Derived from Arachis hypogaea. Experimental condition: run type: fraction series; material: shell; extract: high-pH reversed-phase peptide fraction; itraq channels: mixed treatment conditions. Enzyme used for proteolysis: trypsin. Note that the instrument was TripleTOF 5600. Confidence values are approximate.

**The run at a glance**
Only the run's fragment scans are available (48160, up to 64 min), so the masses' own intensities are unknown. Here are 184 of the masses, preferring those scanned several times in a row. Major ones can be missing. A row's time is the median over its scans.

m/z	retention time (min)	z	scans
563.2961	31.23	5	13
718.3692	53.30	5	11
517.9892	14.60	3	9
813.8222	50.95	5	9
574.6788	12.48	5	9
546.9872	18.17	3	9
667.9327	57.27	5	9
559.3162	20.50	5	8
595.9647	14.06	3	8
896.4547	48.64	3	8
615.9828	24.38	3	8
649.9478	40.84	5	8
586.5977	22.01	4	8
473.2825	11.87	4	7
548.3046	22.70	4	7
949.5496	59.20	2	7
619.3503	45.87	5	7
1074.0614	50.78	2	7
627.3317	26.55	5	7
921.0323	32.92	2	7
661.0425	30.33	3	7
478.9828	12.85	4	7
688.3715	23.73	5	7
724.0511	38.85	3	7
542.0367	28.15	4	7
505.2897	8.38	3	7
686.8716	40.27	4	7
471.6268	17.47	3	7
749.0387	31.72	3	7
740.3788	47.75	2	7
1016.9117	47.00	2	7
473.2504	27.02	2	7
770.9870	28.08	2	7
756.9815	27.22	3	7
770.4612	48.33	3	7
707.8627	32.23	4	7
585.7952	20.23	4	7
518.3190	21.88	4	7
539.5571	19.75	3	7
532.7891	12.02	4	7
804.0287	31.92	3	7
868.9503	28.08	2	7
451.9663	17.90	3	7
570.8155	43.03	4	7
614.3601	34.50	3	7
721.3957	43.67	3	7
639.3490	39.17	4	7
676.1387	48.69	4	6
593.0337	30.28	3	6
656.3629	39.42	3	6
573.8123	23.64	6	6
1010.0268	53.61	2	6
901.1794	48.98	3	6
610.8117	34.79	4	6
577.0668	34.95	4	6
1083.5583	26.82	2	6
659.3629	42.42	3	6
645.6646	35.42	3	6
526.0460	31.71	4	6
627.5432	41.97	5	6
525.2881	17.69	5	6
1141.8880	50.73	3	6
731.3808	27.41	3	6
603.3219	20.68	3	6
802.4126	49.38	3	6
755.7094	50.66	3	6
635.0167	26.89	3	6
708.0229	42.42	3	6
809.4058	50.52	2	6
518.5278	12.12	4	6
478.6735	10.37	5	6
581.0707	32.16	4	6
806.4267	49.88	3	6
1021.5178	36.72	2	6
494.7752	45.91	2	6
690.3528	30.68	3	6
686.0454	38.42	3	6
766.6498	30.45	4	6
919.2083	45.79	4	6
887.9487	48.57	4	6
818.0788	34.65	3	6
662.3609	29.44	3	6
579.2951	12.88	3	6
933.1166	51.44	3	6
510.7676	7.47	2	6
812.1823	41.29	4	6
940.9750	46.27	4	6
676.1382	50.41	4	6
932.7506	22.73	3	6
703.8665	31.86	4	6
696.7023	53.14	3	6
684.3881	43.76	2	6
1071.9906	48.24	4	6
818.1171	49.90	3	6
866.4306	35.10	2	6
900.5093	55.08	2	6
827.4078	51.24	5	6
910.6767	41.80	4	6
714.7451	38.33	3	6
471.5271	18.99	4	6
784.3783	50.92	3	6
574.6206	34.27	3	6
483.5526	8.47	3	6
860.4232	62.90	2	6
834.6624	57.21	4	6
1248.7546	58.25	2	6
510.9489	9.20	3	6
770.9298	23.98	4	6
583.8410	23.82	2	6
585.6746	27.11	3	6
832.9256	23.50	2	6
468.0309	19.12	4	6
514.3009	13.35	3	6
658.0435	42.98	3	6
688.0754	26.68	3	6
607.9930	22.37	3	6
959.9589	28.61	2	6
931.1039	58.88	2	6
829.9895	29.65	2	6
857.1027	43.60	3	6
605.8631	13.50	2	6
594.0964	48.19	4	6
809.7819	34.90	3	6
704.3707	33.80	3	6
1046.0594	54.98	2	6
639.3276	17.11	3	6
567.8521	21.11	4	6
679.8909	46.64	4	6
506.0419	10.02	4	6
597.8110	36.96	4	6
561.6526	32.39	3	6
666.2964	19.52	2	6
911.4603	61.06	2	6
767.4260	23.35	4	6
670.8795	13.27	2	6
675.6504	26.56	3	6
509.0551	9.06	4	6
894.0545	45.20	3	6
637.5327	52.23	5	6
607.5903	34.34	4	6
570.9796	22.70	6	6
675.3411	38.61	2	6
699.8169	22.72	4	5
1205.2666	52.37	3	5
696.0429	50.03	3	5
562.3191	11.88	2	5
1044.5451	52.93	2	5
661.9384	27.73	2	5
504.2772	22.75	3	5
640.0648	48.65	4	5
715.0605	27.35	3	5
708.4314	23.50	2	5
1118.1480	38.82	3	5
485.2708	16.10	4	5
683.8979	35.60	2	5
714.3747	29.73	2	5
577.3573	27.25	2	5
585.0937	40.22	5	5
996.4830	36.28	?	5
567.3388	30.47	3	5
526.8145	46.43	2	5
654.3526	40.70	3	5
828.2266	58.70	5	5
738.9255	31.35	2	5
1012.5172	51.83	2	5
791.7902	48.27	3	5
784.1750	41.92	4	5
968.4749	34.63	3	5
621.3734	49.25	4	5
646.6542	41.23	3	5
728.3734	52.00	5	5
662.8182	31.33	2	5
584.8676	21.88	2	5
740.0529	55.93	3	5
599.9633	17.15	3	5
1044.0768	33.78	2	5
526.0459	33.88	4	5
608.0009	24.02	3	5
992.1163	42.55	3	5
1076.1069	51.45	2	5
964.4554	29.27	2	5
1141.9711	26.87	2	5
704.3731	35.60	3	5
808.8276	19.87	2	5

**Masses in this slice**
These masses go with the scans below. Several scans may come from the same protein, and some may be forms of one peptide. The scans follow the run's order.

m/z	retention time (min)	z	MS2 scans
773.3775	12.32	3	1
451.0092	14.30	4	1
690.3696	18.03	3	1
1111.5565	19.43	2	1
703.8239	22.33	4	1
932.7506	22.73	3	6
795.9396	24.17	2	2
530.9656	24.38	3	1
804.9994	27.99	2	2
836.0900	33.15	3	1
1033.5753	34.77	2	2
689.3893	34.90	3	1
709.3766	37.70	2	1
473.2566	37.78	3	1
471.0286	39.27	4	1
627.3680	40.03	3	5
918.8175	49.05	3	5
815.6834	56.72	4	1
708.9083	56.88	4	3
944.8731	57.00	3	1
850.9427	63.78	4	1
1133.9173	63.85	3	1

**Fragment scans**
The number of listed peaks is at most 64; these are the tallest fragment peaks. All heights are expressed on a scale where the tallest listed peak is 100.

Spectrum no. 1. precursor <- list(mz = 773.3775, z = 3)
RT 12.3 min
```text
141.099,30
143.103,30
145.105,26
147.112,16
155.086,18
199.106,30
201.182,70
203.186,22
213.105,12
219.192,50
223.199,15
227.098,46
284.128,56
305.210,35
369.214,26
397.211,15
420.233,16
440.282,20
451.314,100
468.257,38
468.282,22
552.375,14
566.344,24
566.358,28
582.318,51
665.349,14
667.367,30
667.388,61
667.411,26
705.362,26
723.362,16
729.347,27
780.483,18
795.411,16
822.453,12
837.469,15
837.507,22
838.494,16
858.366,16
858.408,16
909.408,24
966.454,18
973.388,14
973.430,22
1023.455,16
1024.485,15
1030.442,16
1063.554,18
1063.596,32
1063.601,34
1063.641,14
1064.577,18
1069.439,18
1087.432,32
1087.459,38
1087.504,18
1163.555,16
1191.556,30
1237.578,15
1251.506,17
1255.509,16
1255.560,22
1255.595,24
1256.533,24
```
Annotated peaks:
451.31 y1 +K[iTRAQ8plex]
566.34 y2 +D
667.39 y3 +T
780.48 y4 +I
837.51 y5 +G
1063.60 y7 +PE
795.41 y13^2
468.28 b1 +[iTRAQ8plex]-Y
582.32 b2 +N
729.35 b3 +M[Oxidation]
858.41 b4 +E
973.43 b5 +N[Deamidated]
1030.44 b6 +G
1087.46 b7 +G
1255.56 b9 +PA
966.45 b6-CH4SO
1069.44 b7-H2O
1191.56 b9-CH4SO
440.28 a1
397.21 int(PEGI)
Ranking:
1. [iTRAQ8plex]-YNM[Oxidation]EN[Deamidated]GGPAPEGITDK[iTRAQ8plex], 99%
Source protein: phosphoglucomutase (alpha-D-glucose-1,6-bisphosphate-dependent) (Ahy_A05g022320, A0A444Z2W0)

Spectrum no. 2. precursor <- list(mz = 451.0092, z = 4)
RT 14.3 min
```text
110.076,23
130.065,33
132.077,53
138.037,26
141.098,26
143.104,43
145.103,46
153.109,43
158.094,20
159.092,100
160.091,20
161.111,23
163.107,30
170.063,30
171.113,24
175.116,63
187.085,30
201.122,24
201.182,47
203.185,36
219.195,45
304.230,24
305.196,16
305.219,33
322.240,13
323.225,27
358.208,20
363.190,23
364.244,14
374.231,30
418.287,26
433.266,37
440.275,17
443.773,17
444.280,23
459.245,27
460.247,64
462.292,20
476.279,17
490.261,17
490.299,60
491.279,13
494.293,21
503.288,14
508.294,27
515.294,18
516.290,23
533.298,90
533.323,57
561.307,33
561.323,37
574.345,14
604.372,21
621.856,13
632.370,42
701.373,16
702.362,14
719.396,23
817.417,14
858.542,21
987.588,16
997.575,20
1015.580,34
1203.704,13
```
Annotated peaks:
175.12 y1 +R
460.25 y4 +PTS
443.77 b5^2
1015.58 b6 +E
508.29 b6^2
621.86 b8^2 +IN
158.09 y1-NH3
997.58 b6-H2O
987.59 a6
Ranking:
1. [iTRAQ8plex]-RPQLSEINVPTSR, 90%
Source protein: Vacuolar protein 14 C-terminal Fig4-binding domain-containing protein (Ahy_B03g062460, A0A444ZUB6)

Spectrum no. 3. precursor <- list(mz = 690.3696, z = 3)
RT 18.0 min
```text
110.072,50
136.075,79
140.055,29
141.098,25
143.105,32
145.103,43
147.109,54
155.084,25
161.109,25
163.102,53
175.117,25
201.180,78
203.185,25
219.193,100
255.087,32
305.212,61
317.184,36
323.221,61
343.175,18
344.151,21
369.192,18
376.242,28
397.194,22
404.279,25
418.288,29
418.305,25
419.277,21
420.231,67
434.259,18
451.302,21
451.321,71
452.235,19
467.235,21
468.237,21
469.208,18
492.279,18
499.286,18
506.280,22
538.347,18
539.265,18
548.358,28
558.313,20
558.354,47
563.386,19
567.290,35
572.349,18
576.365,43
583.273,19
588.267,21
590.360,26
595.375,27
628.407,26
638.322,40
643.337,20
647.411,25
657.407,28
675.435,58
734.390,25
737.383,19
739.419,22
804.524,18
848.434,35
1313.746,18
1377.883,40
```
Annotated peaks: no assignments
Ranking: no reliable match

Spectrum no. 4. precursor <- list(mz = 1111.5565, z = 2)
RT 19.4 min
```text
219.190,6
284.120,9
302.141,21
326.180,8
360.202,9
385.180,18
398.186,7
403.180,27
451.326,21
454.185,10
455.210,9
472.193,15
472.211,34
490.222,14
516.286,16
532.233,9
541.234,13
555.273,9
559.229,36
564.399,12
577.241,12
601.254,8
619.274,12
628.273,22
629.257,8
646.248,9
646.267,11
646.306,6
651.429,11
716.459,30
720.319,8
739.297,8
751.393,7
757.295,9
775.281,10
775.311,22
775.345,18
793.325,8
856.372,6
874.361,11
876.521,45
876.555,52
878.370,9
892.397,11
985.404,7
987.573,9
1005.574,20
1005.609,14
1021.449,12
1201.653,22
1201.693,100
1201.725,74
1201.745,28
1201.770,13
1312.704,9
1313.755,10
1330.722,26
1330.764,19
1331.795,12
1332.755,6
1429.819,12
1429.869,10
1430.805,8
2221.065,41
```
Annotated peaks:
451.33 y1 +K[iTRAQ8plex]
564.40 y2 +L
651.43 y3 +S
876.56 y5 +PQ
1005.57 y6 +E
1201.73 y8 +PV
1330.76 y9 +E
1429.82 y10 +V
302.14 b3 +[Acetyl]-TSA
403.18 b4 +T
490.22 b5 +S
577.24 b6 +S
793.33 b8 +SE
892.40 b9 +V
1021.45 b10 +E
987.57 y6-H2O
1313.76 y9-NH3
284.12 b3-H2O
385.18 b4-H2O
472.21 b5-H2O
559.23 b6-H2O
646.27 b7-H2O
775.31 b8-H2O
Ranking:
1. [Acetyl]-TSATSSSEVEPVEPQSLK[iTRAQ8plex], 99%
Source protein: Uncharacterized protein (Ahy_A04g020829, A0A445DIX8)

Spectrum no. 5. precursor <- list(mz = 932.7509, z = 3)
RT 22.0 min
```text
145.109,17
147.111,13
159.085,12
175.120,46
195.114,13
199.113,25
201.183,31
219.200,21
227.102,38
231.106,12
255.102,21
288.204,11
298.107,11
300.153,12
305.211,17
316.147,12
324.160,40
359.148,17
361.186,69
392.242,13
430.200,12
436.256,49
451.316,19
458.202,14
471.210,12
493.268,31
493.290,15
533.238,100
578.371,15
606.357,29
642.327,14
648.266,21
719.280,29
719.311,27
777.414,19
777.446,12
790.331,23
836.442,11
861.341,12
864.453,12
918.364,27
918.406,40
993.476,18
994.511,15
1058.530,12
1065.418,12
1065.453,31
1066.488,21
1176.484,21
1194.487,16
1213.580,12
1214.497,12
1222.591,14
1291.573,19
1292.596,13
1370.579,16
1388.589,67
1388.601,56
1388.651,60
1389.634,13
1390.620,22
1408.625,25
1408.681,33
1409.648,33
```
Annotated peaks:
175.12 y1 +R
361.19 y3 +AD
533.24 y5 +GD
648.27 y6 +D
790.33 y8 +AA
918.41 y10 +GA
1065.45 y11 +F
1194.49 y12 +E
1291.57 y13 +P
1388.60 y14 +P
436.26 b1 +[iTRAQ8plex]-M
493.27 b2 +G
606.36 b3 +L
777.41 b5 +GN
864.45 b6 +S
1222.59 b9 +ETQ
1408.68 b11 +GE
458.20 y4-H2O
1176.48 y12-H2O
1370.58 y14-H2O
578.37 a3
195.11 int(PP)
227.10 int(EP)
305.21 cleaved tag
Ranking:
1. [iTRAQ8plex]-MGLGNSETQGEPPEFGAAADGDADR, 99%
Source protein: phosphoglucomutase (alpha-D-glucose-1,6-bisphosphate-dependent) (Ahy_A05g022320, A0A444Z2W0)

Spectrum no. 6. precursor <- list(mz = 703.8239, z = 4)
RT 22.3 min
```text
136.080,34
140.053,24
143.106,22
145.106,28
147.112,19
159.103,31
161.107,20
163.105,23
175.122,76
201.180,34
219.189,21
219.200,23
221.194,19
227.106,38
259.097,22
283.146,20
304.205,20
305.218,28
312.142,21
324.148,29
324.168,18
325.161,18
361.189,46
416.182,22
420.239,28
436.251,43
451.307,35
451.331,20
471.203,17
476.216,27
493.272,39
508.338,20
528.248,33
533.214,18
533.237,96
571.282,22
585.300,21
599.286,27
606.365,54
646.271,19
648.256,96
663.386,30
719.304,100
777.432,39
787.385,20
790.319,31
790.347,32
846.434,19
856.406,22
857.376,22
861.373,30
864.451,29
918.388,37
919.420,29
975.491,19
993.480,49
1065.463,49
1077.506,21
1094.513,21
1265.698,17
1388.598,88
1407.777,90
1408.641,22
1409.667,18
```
Annotated peaks:
175.12 y1 +R
361.19 y3 +AD
476.22 y4 +D
533.24 y5 +G
648.26 y6 +D
719.30 y7 +A
790.32 y8 +A
861.37 y9 +A
918.39 y10 +G
1065.46 y11 +F
646.27 y13^2 +PE
436.25 b1 +[iTRAQ8plex]-M
493.27 b2 +G
606.37 b3 +L
663.39 b4 +G
777.43 b5 +N
864.45 b6 +S
993.48 b7 +E
1408.64 b11
846.43 b6-H2O
975.49 b7-H2O
1077.51 b8-NH3
416.18 int(ETQG)
Ranking:
1. [iTRAQ8plex]-MGLGNSETQGEP[Oxidation]PEFGAAADGDADR, 45%
2. [iTRAQ8plex]-MGLGNSETQGEPP[Oxidation]EFGAAADGDADR, 45%
These differ only in where the modification sits.
Source protein: phosphoglucomutase (alpha-D-glucose-1,6-bisphosphate-dependent) (Ahy_A05g022320, A0A444Z2W0)

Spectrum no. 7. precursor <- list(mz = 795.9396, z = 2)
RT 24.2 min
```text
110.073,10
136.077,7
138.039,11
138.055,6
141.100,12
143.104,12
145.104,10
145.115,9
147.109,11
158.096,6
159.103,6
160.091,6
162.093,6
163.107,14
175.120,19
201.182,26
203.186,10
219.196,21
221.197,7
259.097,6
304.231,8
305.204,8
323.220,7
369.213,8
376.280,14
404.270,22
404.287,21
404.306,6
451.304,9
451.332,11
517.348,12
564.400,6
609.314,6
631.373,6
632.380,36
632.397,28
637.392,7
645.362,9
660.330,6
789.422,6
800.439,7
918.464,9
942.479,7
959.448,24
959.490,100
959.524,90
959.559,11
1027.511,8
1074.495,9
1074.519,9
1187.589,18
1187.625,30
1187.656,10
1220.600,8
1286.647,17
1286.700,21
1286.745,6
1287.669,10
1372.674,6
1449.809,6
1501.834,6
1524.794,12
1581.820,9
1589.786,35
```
Annotated peaks:
175.12 y1 +R
959.49 y9
1074.52 y10 +D
1187.63 y11 +L
404.29 b1 +[iTRAQ8plex]-V
632.40 b3 +LD
158.10 y1-NH3
942.48 y9-NH3
376.28 a1
Ranking:
1. [iTRAQ8plex]-VLDPAFQGVGQR, 90%
Source protein: HP domain-containing protein (Ahy_A03g015563, A0A445E0T2)

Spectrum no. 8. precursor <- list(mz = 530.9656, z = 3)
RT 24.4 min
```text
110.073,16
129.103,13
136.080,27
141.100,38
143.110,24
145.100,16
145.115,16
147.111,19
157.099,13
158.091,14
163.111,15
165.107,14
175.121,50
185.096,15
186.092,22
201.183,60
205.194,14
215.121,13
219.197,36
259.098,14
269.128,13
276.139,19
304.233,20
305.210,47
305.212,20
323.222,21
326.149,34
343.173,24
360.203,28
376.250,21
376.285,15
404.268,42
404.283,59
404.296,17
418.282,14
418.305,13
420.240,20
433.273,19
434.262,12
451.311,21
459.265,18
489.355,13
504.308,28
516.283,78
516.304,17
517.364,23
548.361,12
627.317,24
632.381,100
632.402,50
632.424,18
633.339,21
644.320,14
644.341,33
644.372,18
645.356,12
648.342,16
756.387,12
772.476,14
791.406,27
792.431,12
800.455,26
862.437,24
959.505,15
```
The same neutral mass as scan 7, at another charge and at about the same time. Recurring here: scan 7's b1, b3, y1 and y9.
Annotated peaks:
175.12 y1 +R
360.20 y3 +GQ
459.27 y4 +V
516.28 y5 +G
644.34 y6 +Q
791.41 y7 +F
862.44 y8 +A
959.51 y9 +P
404.28 b1 +[iTRAQ8plex]-V
517.36 b2 +L
632.40 b3 +D
158.09 y1-NH3
343.17 y3-NH3
627.32 y6-NH3
376.29 a1
305.21 cleaved tag
Ranking:
1. [iTRAQ8plex]-VLDPAFQGVGQR, 99%
Source protein: HP domain-containing protein (Ahy_A03g015563, A0A445E0T2)

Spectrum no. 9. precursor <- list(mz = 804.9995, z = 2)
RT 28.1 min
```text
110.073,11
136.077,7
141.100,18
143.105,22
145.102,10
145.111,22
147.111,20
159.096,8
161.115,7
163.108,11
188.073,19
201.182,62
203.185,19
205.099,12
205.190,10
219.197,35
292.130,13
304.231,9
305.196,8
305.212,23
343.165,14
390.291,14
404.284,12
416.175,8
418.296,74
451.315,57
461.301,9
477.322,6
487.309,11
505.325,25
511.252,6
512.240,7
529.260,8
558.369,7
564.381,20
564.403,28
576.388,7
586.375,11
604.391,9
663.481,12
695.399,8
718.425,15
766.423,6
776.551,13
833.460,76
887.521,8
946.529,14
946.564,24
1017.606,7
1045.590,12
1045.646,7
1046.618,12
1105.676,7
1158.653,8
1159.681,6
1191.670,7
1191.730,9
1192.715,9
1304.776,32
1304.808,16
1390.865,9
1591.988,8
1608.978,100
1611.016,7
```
Annotated peaks:
451.32 y1 +K[iTRAQ8plex]
564.40 y2 +I
663.48 y3 +V
776.55 y4 +L
1191.73 y8
418.30 b1 +[iTRAQ8plex]-I
505.33 b2 +S
604.39 b3 +V
833.46 b5 +ND
946.56 b6 +L
487.31 b2-H2O
586.38 b3-H2O
416.18 int(SVND)
305.21 cleaved tag
Ranking:
1. [iTRAQ8plex]-ISVNDLVIK[iTRAQ8plex], 99%
Source protein: Acetyltransferase component of pyruvate dehydrogenase complex (Ahy_B09g095838, A0A444XGN0)

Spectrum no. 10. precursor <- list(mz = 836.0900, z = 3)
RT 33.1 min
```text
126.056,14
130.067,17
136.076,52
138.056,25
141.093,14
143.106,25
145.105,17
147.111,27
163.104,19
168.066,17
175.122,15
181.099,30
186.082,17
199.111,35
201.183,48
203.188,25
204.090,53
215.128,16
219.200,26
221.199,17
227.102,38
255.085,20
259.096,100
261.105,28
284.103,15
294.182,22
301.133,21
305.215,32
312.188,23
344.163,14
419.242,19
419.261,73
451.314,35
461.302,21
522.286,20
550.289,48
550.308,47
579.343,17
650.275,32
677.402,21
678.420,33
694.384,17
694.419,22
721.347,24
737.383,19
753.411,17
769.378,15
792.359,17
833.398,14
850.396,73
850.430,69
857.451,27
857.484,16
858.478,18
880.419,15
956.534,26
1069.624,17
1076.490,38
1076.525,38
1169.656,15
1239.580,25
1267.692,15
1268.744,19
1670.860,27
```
Annotated peaks:
857.45 y4
956.53 y5 +V
1069.62 y6 +L
419.26 b1 +[iTRAQ8plex]-N
550.29 b2 +M
850.43 b4 +WN
1076.53 b6 +PE
1239.58 b7 +Y
833.40 b4-NH3
136.08 imm(Y)
305.22 cleaved tag
Ranking:
1. [iTRAQ8plex]-NMWNPEYPTLVYK[iTRAQ8plex]QD, 99%
Source protein: Malic enzyme (Ahy_A02g010012, A0A445EIS2)

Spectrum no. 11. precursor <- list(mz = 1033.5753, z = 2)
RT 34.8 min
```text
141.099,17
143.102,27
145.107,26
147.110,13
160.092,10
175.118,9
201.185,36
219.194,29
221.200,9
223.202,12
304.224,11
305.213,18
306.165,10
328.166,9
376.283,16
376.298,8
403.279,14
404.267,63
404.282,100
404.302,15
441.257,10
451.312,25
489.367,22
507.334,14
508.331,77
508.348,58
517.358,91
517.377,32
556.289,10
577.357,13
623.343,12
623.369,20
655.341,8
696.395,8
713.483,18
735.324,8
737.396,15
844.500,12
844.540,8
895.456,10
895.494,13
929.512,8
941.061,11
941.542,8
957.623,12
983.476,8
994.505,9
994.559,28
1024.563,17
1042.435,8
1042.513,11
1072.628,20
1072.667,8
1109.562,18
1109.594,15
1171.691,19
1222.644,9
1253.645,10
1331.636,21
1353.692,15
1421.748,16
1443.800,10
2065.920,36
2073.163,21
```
Annotated peaks:
451.31 y1 +K[iTRAQ8plex]
508.35 y2 +G
623.37 y3 +N[Deamidated]
737.40 y4 +N
895.49 y6 +GT
994.56 y7 +V
1109.56 y8 +D
1222.64 y9 +I
1353.69 y10 +M
404.28 b1 +[iTRAQ8plex]-V
517.36 b2 +L
713.48 b4 +PV
844.54 b5 +M
957.62 b6 +I
1072.63 b7 +D
1171.69 b8 +V
1443.80 b11 +GTN
376.28 a1
489.37 a2
328.17 int(PVM)
655.34 int(PVMIDV)
305.21 cleaved tag
Ranking:
1. [iTRAQ8plex]-VLPVMIDVGTNN[Deamidated]GK[iTRAQ8plex], 99%
Source protein: Malic enzyme (Ahy_A02g010012, A0A445EIS2)

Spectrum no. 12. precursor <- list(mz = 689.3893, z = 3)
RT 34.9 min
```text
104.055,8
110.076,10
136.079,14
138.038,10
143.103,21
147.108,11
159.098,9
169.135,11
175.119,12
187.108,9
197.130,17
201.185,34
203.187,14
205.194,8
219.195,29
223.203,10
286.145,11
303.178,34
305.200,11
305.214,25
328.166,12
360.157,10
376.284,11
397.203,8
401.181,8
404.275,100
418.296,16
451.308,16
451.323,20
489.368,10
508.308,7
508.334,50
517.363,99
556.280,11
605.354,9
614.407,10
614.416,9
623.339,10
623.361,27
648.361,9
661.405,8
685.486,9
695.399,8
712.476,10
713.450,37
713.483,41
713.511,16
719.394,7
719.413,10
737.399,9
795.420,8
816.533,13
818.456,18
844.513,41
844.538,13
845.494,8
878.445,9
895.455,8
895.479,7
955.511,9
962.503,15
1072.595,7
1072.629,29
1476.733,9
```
Same neutral mass as scan 11, in a different charge state and at about the same time. The peaks in common include scan 11's b2, b4, b5, b7, y1, y3, y4 and y6.
Annotated peaks:
451.32 y1 +K[iTRAQ8plex]
508.33 y2 +G
623.36 y3 +N[Deamidated]
737.40 y4 +N
895.48 y6 +GT
404.28 b1 +[iTRAQ8plex]-V
517.36 b2 +L
614.42 b3 +P
713.48 b4 +V
844.54 b5 +M
1072.63 b7 +ID
605.35 y3-H2O
719.39 y4-H2O
878.45 y6-NH3
376.28 a1
489.37 a2
685.49 a4
816.53 a5
328.17 int(PVM)
360.16 int(MID)
556.28 int(PVMID)
104.06 imm(M)
Ranking:
1. [iTRAQ8plex]-VLPVMIDVGTNN[Deamidated]GK[iTRAQ8plex], 99%
Source protein: Malic enzyme (Ahy_A02g010012, A0A445EIS2)

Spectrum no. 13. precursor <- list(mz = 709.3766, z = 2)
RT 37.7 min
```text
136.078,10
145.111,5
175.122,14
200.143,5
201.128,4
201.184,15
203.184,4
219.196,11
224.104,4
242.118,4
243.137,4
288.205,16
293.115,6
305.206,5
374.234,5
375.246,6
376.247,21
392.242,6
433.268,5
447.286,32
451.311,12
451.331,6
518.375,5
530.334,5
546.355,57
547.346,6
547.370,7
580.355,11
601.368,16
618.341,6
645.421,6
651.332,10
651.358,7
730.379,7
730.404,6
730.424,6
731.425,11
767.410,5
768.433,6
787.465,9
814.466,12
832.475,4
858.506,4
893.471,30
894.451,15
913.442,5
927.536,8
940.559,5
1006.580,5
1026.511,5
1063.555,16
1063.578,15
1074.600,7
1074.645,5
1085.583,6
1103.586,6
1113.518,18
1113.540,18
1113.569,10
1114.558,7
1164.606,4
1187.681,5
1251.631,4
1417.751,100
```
Annotated peaks:
175.12 y1 +R
288.21 y2 +I
651.36 y5 +FES
913.44 y7 +FD
1026.51 y8 +I
392.24 b1 +[iTRAQ8plex]-S
767.41 b4 +IFD
Ranking:
1. [iTRAQ8plex]-SIFDFESIR, 90%
Source protein: phosphoglucomutase (alpha-D-glucose-1,6-bisphosphate-dependent) (Ahy_A05g022320, A0A444Z2W0)
Looks chimeric with: [iTRAQ8plex]-SAVPSGASTGIYEALELR [z=3] - y4 530.33, y5 601.37, y7 893.47, y9 1063.58

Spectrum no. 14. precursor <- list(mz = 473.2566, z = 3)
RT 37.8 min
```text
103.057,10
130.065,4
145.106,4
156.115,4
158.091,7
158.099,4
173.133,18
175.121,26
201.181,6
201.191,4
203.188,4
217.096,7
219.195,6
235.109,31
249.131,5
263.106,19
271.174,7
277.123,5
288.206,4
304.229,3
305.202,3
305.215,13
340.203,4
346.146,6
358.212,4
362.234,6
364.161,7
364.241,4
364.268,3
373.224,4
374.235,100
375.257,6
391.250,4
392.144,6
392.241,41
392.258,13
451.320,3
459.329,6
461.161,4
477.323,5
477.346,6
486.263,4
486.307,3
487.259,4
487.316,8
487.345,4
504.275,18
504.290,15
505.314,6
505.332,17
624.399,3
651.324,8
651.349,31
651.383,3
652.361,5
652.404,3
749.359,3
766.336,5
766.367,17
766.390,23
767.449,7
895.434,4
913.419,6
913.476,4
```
The same neutral mass as scan 13, at another charge and at about the same time. Shared peaks include scan 13's b1, y1, y2 and y5.
Annotated peaks:
175.12 y1 +R
288.21 y2 +I
504.28 y4 +ES
651.35 y5 +F
766.37 y6 +D
392.24 b1 +[iTRAQ8plex]-S
505.33 b2 +I
652.40 b3 +F
158.09 y1-NH3
271.17 y2-NH3
358.21 y3-NH3
486.26 y4-H2O
487.26 y4-NH3
749.36 y6-NH3
895.43 y7-H2O
487.32 b2-H2O
477.35 a2
624.40 a3
392.14 int(DFE)
305.22 cleaved tag
Ranking:
1. [iTRAQ8plex]-SIFDFESIR, 99%
Source protein: phosphoglucomutase (alpha-D-glucose-1,6-bisphosphate-dependent) (Ahy_A05g022320, A0A444Z2W0)

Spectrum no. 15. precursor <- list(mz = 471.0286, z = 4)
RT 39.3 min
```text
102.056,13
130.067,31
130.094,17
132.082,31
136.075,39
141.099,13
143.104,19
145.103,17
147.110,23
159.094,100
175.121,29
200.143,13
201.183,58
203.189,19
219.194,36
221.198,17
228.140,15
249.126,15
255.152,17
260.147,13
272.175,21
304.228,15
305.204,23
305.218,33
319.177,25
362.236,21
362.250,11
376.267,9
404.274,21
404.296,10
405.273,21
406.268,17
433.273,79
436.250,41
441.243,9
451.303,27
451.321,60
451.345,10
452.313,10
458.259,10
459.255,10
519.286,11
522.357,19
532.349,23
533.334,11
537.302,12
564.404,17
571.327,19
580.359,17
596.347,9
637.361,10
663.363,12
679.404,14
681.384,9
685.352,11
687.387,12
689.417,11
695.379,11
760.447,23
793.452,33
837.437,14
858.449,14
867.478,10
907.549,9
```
Annotated peaks:
451.32 y1 +K[iTRAQ8plex]
564.40 y2 +L
596.35 y8^2
404.27 b1 +[iTRAQ8plex]-V
689.42 b4 +IDG
760.45 b5 +A
102.06 imm(E)
159.09 imm(W)
Ranking:
1. [iTRAQ8plex]-VIDGAIGAEWLK[iTRAQ8plex] via the M+1 peak, 55%
2. anything else, 45%
Source protein: Acetyltransferase component of pyruvate dehydrogenase complex (Ahy_B09g095838, A0A444XGN0), if the peptide is right

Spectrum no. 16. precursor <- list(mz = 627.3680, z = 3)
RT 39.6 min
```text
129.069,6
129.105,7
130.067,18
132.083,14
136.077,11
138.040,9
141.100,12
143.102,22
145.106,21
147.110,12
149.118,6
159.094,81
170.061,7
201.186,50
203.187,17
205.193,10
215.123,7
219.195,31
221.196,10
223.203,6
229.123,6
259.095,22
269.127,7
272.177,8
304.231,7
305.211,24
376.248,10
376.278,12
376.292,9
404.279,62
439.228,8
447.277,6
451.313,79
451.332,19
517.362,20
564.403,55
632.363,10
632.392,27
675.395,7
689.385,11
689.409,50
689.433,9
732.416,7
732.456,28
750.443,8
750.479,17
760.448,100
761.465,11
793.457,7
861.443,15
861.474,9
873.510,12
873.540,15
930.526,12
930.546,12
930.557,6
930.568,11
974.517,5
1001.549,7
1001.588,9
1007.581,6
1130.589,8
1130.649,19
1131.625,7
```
Annotated peaks:
451.31 y1 +K[iTRAQ8plex]
564.40 y2 +L
750.48 y3 +W
1007.58 y6 +GAE
404.28 b1 +[iTRAQ8plex]-V
517.36 b2 +I
632.39 b3 +D
689.41 b4 +G
760.45 b5 +A
873.54 b6 +I
930.56 b7 +G
1001.59 b8 +A
1130.65 b9 +E
376.29 a1
732.46 a5
159.09 imm(W)
305.21 cleaved tag
Ranking:
1. [iTRAQ8plex]-VIDGAIGAEWLK[iTRAQ8plex], 99%
Source protein: Acetyltransferase component of pyruvate dehydrogenase complex (Ahy_B09g095838, A0A444XGN0)

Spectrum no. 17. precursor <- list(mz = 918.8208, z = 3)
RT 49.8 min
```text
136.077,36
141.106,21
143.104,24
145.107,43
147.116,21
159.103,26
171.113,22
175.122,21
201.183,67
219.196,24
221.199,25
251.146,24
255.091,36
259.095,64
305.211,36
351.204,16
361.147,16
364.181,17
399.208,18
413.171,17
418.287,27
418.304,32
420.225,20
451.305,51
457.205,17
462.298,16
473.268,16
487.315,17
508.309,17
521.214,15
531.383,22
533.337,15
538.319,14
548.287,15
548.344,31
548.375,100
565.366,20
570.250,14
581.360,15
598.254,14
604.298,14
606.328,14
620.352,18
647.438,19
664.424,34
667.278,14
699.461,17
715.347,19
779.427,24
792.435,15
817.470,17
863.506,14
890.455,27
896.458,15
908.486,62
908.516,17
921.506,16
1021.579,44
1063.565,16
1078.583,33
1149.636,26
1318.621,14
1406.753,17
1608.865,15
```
Annotated peaks:
548.38 y2 +PK[iTRAQ8plex]
647.44 y3 +V
921.51 y5 +NC[Carbamidomethyl]
418.30 b1 +[iTRAQ8plex]-I
565.37 b2 +F
664.42 b3 +V
908.52 b5 +DE
1021.58 b6 +L
1149.64 b8 +GA
1406.75 b10 +QE
305.21 cleaved tag
Ranking:
1. [iTRAQ8plex]-IFVDELGAQENSLLNC[Carbamidomethyl]VPK[iTRAQ8plex], 99%
Source protein: phosphoglucomutase (alpha-D-glucose-1,6-bisphosphate-dependent) (Ahy_A05g022320, A0A444Z2W0)

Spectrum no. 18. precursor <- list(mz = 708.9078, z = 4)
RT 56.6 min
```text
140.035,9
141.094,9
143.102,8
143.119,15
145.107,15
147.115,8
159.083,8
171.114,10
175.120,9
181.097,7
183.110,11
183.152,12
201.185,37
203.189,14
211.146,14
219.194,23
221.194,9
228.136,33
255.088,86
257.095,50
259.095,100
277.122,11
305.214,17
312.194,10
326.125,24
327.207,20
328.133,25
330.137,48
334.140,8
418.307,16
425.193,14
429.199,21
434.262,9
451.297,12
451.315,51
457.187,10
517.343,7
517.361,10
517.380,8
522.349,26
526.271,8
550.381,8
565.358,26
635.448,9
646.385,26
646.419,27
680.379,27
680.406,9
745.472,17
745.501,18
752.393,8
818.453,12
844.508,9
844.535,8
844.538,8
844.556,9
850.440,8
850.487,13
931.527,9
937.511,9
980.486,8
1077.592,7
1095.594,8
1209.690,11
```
Annotated peaks:
451.32 y1 +K[iTRAQ8plex]
522.35 y2 +A
635.45 y3 +L
844.51 y13^2
517.36 b2 +[iTRAQ8plex]-IV
646.42 b3 +E
745.47 b4 +V
844.54 b5 +V
Ranking:
1. [iTRAQ8plex]-IVEVVAETTAPLTPTEELLAK[iTRAQ8plex], 90%
Source protein: NAD(P)-binding domain-containing protein (Ahy_B03g068152, A0A445A8S7)

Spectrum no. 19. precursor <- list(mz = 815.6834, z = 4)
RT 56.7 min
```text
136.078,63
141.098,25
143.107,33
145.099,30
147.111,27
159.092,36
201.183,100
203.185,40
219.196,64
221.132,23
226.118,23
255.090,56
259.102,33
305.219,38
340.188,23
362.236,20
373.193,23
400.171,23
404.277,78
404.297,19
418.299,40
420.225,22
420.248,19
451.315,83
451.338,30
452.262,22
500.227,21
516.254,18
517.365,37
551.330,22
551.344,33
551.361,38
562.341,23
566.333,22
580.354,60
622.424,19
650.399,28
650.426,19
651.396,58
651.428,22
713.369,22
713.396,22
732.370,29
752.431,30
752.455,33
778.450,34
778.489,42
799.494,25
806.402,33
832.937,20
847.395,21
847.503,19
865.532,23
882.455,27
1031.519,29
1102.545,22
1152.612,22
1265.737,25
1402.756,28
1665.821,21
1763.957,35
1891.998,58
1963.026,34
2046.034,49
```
Annotated peaks:
451.32 y1 +K[iTRAQ8plex]
580.35 y2 +E
651.40 y3 +A
752.46 y4 +T
865.53 y5 +L
404.28 b1 +[iTRAQ8plex]-V
551.34 b2 +F
650.43 b3 +V
778.49 b4 +Q
1265.74 b8
1402.76 b9 +H
562.34 y2-H2O
847.50 y5-H2O
622.42 a3
136.08 imm(Y)
Ranking:
1. [iTRAQ8plex]-VFVQPNYLHNFVQATFNALTAEK[iTRAQ8plex], 99%
Source protein: phosphoglucomutase (alpha-D-glucose-1,6-bisphosphate-dependent) (Ahy_A05g022320, A0A444Z2W0)

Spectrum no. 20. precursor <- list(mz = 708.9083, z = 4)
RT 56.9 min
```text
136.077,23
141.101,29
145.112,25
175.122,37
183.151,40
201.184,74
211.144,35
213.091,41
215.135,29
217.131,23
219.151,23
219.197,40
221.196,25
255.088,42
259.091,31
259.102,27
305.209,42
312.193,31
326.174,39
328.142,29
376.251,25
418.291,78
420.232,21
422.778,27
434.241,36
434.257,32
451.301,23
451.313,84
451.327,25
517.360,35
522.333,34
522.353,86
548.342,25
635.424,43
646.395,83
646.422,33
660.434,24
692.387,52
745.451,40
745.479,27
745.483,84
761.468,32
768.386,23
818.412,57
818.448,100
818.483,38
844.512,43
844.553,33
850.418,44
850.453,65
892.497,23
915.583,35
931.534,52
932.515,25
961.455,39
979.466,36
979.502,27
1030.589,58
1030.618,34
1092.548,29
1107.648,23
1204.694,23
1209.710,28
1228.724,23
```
Same precursor as scan 18 and at about the same time. Recurring here: scan 18's b2, b4, b5, y1 and y2.
Annotated peaks:
451.31 y1 +K[iTRAQ8plex]
522.35 y2 +A
635.42 y3 +L
1107.65 y7
1204.69 y8 +P
418.29 b1 +[iTRAQ8plex]-I
517.36 b2 +V
646.40 b3 +E
745.48 b4 +V
844.55 b5 +V
915.58 b6 +A
1228.72 b9-H2O
305.21 cleaved tag
Ranking:
1. [iTRAQ8plex]-IVEVVAETTAPLTPTEELLAK[iTRAQ8plex], 99%
Source protein: NAD(P)-binding domain-containing protein (Ahy_B03g068152, A0A445A8S7)

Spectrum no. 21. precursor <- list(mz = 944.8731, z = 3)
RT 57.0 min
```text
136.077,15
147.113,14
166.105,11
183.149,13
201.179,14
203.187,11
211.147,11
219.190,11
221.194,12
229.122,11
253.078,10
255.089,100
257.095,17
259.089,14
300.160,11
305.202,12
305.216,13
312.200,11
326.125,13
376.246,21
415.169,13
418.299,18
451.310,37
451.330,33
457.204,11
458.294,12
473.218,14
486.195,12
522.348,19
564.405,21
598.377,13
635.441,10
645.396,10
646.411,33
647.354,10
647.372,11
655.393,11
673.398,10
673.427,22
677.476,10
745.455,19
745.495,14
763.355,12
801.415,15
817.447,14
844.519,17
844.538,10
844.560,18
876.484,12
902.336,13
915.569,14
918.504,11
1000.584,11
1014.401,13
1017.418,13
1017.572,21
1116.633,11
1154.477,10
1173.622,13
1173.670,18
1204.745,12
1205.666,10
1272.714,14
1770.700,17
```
Same neutral mass as scan 18, at another charge and at about the same time. The peaks in common include scan 18's b3, b5, y1, y2 and y3.
Annotated peaks:
451.31 y1 +K[iTRAQ8plex]
522.35 y2 +A
635.44 y3 +L
418.30 b1 +[iTRAQ8plex]-I
646.41 b3 +VE
844.54 b5 +VV
915.57 b6 +A
Ranking:
1. [iTRAQ8plex]-IVEVVAETTAPLTPTEELLAK[iTRAQ8plex], 90%
Source protein: NAD(P)-binding domain-containing protein (Ahy_B03g068152, A0A445A8S7)

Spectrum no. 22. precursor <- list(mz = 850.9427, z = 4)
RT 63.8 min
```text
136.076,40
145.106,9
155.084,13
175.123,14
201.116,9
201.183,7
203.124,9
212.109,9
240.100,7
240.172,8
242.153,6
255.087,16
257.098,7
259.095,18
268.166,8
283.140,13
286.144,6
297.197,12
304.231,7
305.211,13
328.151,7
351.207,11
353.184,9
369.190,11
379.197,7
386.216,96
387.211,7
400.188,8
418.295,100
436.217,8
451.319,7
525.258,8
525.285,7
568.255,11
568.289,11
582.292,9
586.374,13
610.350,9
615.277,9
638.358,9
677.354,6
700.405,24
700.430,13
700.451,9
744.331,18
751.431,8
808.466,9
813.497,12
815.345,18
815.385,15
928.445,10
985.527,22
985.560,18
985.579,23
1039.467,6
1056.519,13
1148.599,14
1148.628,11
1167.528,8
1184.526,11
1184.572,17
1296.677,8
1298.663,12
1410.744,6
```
Annotated peaks:
386.22 y3 +PNR
615.28 y5 +ND
744.33 y6 +E
928.45 y8 +LA
1056.52 y9 +Q
1184.57 y10 +Q
1410.74 y12 +LI
418.30 b1 +[iTRAQ8plex]-L
700.43 b4 +PAN
985.56 b7 +IGD
1148.63 b8 +Y
369.19 y3-NH3
1039.47 y9-NH3
1167.53 y10-NH3
268.17 int(LGP)
283.14 int(PAN)
136.08 imm(Y)
305.21 cleaved tag
Ranking:
1. [iTRAQ8plex]-LPANIGDYFLGPGLEQLIQQLAENDPNR via the M+1 peak, 85%
2. anything else, 15%
Source protein: RING-type E3 ubiquitin transferase (Ahy_B09g099671, A0A444XUJ1)

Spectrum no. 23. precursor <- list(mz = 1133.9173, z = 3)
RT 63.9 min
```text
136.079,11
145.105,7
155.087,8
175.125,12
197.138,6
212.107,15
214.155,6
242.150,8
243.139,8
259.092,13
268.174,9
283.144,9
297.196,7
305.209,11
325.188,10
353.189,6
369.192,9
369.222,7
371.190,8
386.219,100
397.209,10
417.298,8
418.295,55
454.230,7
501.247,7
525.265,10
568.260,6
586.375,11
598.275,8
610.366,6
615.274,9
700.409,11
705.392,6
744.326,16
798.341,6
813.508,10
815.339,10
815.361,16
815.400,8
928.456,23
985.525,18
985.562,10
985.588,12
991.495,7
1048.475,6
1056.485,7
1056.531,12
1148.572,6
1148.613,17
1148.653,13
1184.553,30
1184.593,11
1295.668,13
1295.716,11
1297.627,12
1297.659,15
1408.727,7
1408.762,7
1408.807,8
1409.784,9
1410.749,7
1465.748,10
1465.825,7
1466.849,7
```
Annotated peaks:
386.22 y3 +PNR
501.25 y4 +D
615.27 y5 +N
744.33 y6 +E
815.36 y7 +A
928.46 y8 +L
1184.55 y10 +QQ
1297.66 y11 +I
1410.75 y12 +L
418.30 b1 +[iTRAQ8plex]-L
586.38 b3 +PA
813.51 b5 +NI
985.56 b7 +GD
1148.61 b8 +Y
1295.72 b9 +F
1408.76 b10 +L
1465.83 b11 +G
369.19 y3-NH3
798.34 y7-NH3
214.16 int(QL-CO)
242.15 int(QL)
325.19 int(LGPG)
371.19 int(LEQ)
397.21 int(PGLE)
525.27 int(PGLEQ)
Ranking:
1. [iTRAQ8plex]-LPANIGDYFLGPGLEQLIQQLAENDPNR, 99%
Source protein: RING-type E3 ubiquitin transferase (Ahy_B09g099671, A0A444XUJ1)

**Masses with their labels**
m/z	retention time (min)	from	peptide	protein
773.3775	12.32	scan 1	[iTRAQ8plex]-YNM[Oxidation]EN[Deamidated]GGPAPEGITDK[iTRAQ8plex]	phosphoglucomutase (alpha-D-glucose-1,6-bisphosphate-dependent) (A0A444Z2W0)
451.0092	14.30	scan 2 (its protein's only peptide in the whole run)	[iTRAQ8plex]-RPQLSEINVPTSR	Vacuolar protein 14 C-terminal Fig4-binding domain-containing protein (A0A444ZUB6) (rests on one peptide)
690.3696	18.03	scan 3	unknown	-
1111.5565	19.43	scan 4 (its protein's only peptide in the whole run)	[Acetyl]-TSATSSSEVEPVEPQSLK[iTRAQ8plex]	Uncharacterized protein (A0A445DIX8) (rests on one peptide)
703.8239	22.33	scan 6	[iTRAQ8plex]-MGLGNSETQGEP[Oxidation]PEFGAAADGDADR (site uncertain)	phosphoglucomutase (alpha-D-glucose-1,6-bisphosphate-dependent) (A0A444Z2W0)
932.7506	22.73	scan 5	[iTRAQ8plex]-MGLGNSETQGEPPEFGAAADGDADR	phosphoglucomutase (alpha-D-glucose-1,6-bisphosphate-dependent) (A0A444Z2W0)
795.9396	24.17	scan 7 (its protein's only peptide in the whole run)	[iTRAQ8plex]-VLDPAFQGVGQR	HP domain-containing protein (A0A445E0T2) (rests on one peptide)
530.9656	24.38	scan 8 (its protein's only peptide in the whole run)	[iTRAQ8plex]-VLDPAFQGVGQR	HP domain-containing protein (A0A445E0T2) (rests on one peptide)
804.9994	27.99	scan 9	[iTRAQ8plex]-ISVNDLVIK[iTRAQ8plex]	Acetyltransferase component of pyruvate dehydrogenase complex (A0A444XGN0)
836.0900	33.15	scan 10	[iTRAQ8plex]-NMWNPEYPTLVYK[iTRAQ8plex]QD	Malic enzyme (A0A445EIS2)
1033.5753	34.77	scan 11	[iTRAQ8plex]-VLPVMIDVGTNN[Deamidated]GK[iTRAQ8plex]	Malic enzyme (A0A445EIS2)
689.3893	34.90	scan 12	[iTRAQ8plex]-VLPVMIDVGTNN[Deamidated]GK[iTRAQ8plex]	Malic enzyme (A0A445EIS2)
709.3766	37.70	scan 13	[iTRAQ8plex]-SIFDFESIR	phosphoglucomutase (alpha-D-glucose-1,6-bisphosphate-dependent) (A0A444Z2W0)
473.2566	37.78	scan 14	[iTRAQ8plex]-SIFDFESIR	phosphoglucomutase (alpha-D-glucose-1,6-bisphosphate-dependent) (A0A444Z2W0)
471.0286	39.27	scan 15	[iTRAQ8plex]-VIDGAIGAEWLK[iTRAQ8plex] via the M+1 peak (uncertain)	Acetyltransferase component of pyruvate dehydrogenase complex (A0A444XGN0), if the peptide is right
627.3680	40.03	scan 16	[iTRAQ8plex]-VIDGAIGAEWLK[iTRAQ8plex]	Acetyltransferase component of pyruvate dehydrogenase complex (A0A444XGN0)
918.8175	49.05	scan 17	[iTRAQ8plex]-IFVDELGAQENSLLNC[Carbamidomethyl]VPK[iTRAQ8plex]	phosphoglucomutase (alpha-D-glucose-1,6-bisphosphate-dependent) (A0A444Z2W0)
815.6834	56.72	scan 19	[iTRAQ8plex]-VFVQPNYLHNFVQATFNALTAEK[iTRAQ8plex]	phosphoglucomutase (alpha-D-glucose-1,6-bisphosphate-dependent) (A0A444Z2W0)
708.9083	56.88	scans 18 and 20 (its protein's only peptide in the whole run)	[iTRAQ8plex]-IVEVVAETTAPLTPTEELLAK[iTRAQ8plex]	NAD(P)-binding domain-containing protein (A0A445A8S7) (rests on one peptide)
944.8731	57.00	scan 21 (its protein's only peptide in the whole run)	[iTRAQ8plex]-IVEVVAETTAPLTPTEELLAK[iTRAQ8plex]	NAD(P)-binding domain-containing protein (A0A445A8S7) (rests on one peptide)
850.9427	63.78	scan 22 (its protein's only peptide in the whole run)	[iTRAQ8plex]-LPANIGDYFLGPGLEQLIQQLAENDPNR via the M+1 peak	RING-type E3 ubiquitin transferase (A0A444XUJ1) (rests on one peptide)
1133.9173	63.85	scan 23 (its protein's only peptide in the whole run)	[iTRAQ8plex]-LPANIGDYFLGPGLEQLIQQLAENDPNR	RING-type E3 ubiquitin transferase (A0A444XUJ1) (rests on one peptide)

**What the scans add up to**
- Scans 1, 5, 6, 13, 14, 17 and 19: 5 peptides of phosphoglucomutase (alpha-D-glucose-1,6-bisphosphate-dependent) (Ahy_A05g022320, A0A444Z2W0). These scans cover residues 30-52, 138-153, 207-215, 241-259 and 281-305 of its 582 residues.
- Scans 9 and 16: 2 peptides of Acetyltransferase component of pyruvate dehydrogenase complex (Ahy_B09g095838, A0A444XGN0). These scans cover residues 369-377 and 518-529 of its 543 residues. Scan 15 may belong here too.
- Scans 10, 11 and 12: 2 peptides of Malic enzyme (Ahy_A02g010012, A0A445EIS2). These scans cover residues 228-241 and 608-622 of its 622 residues.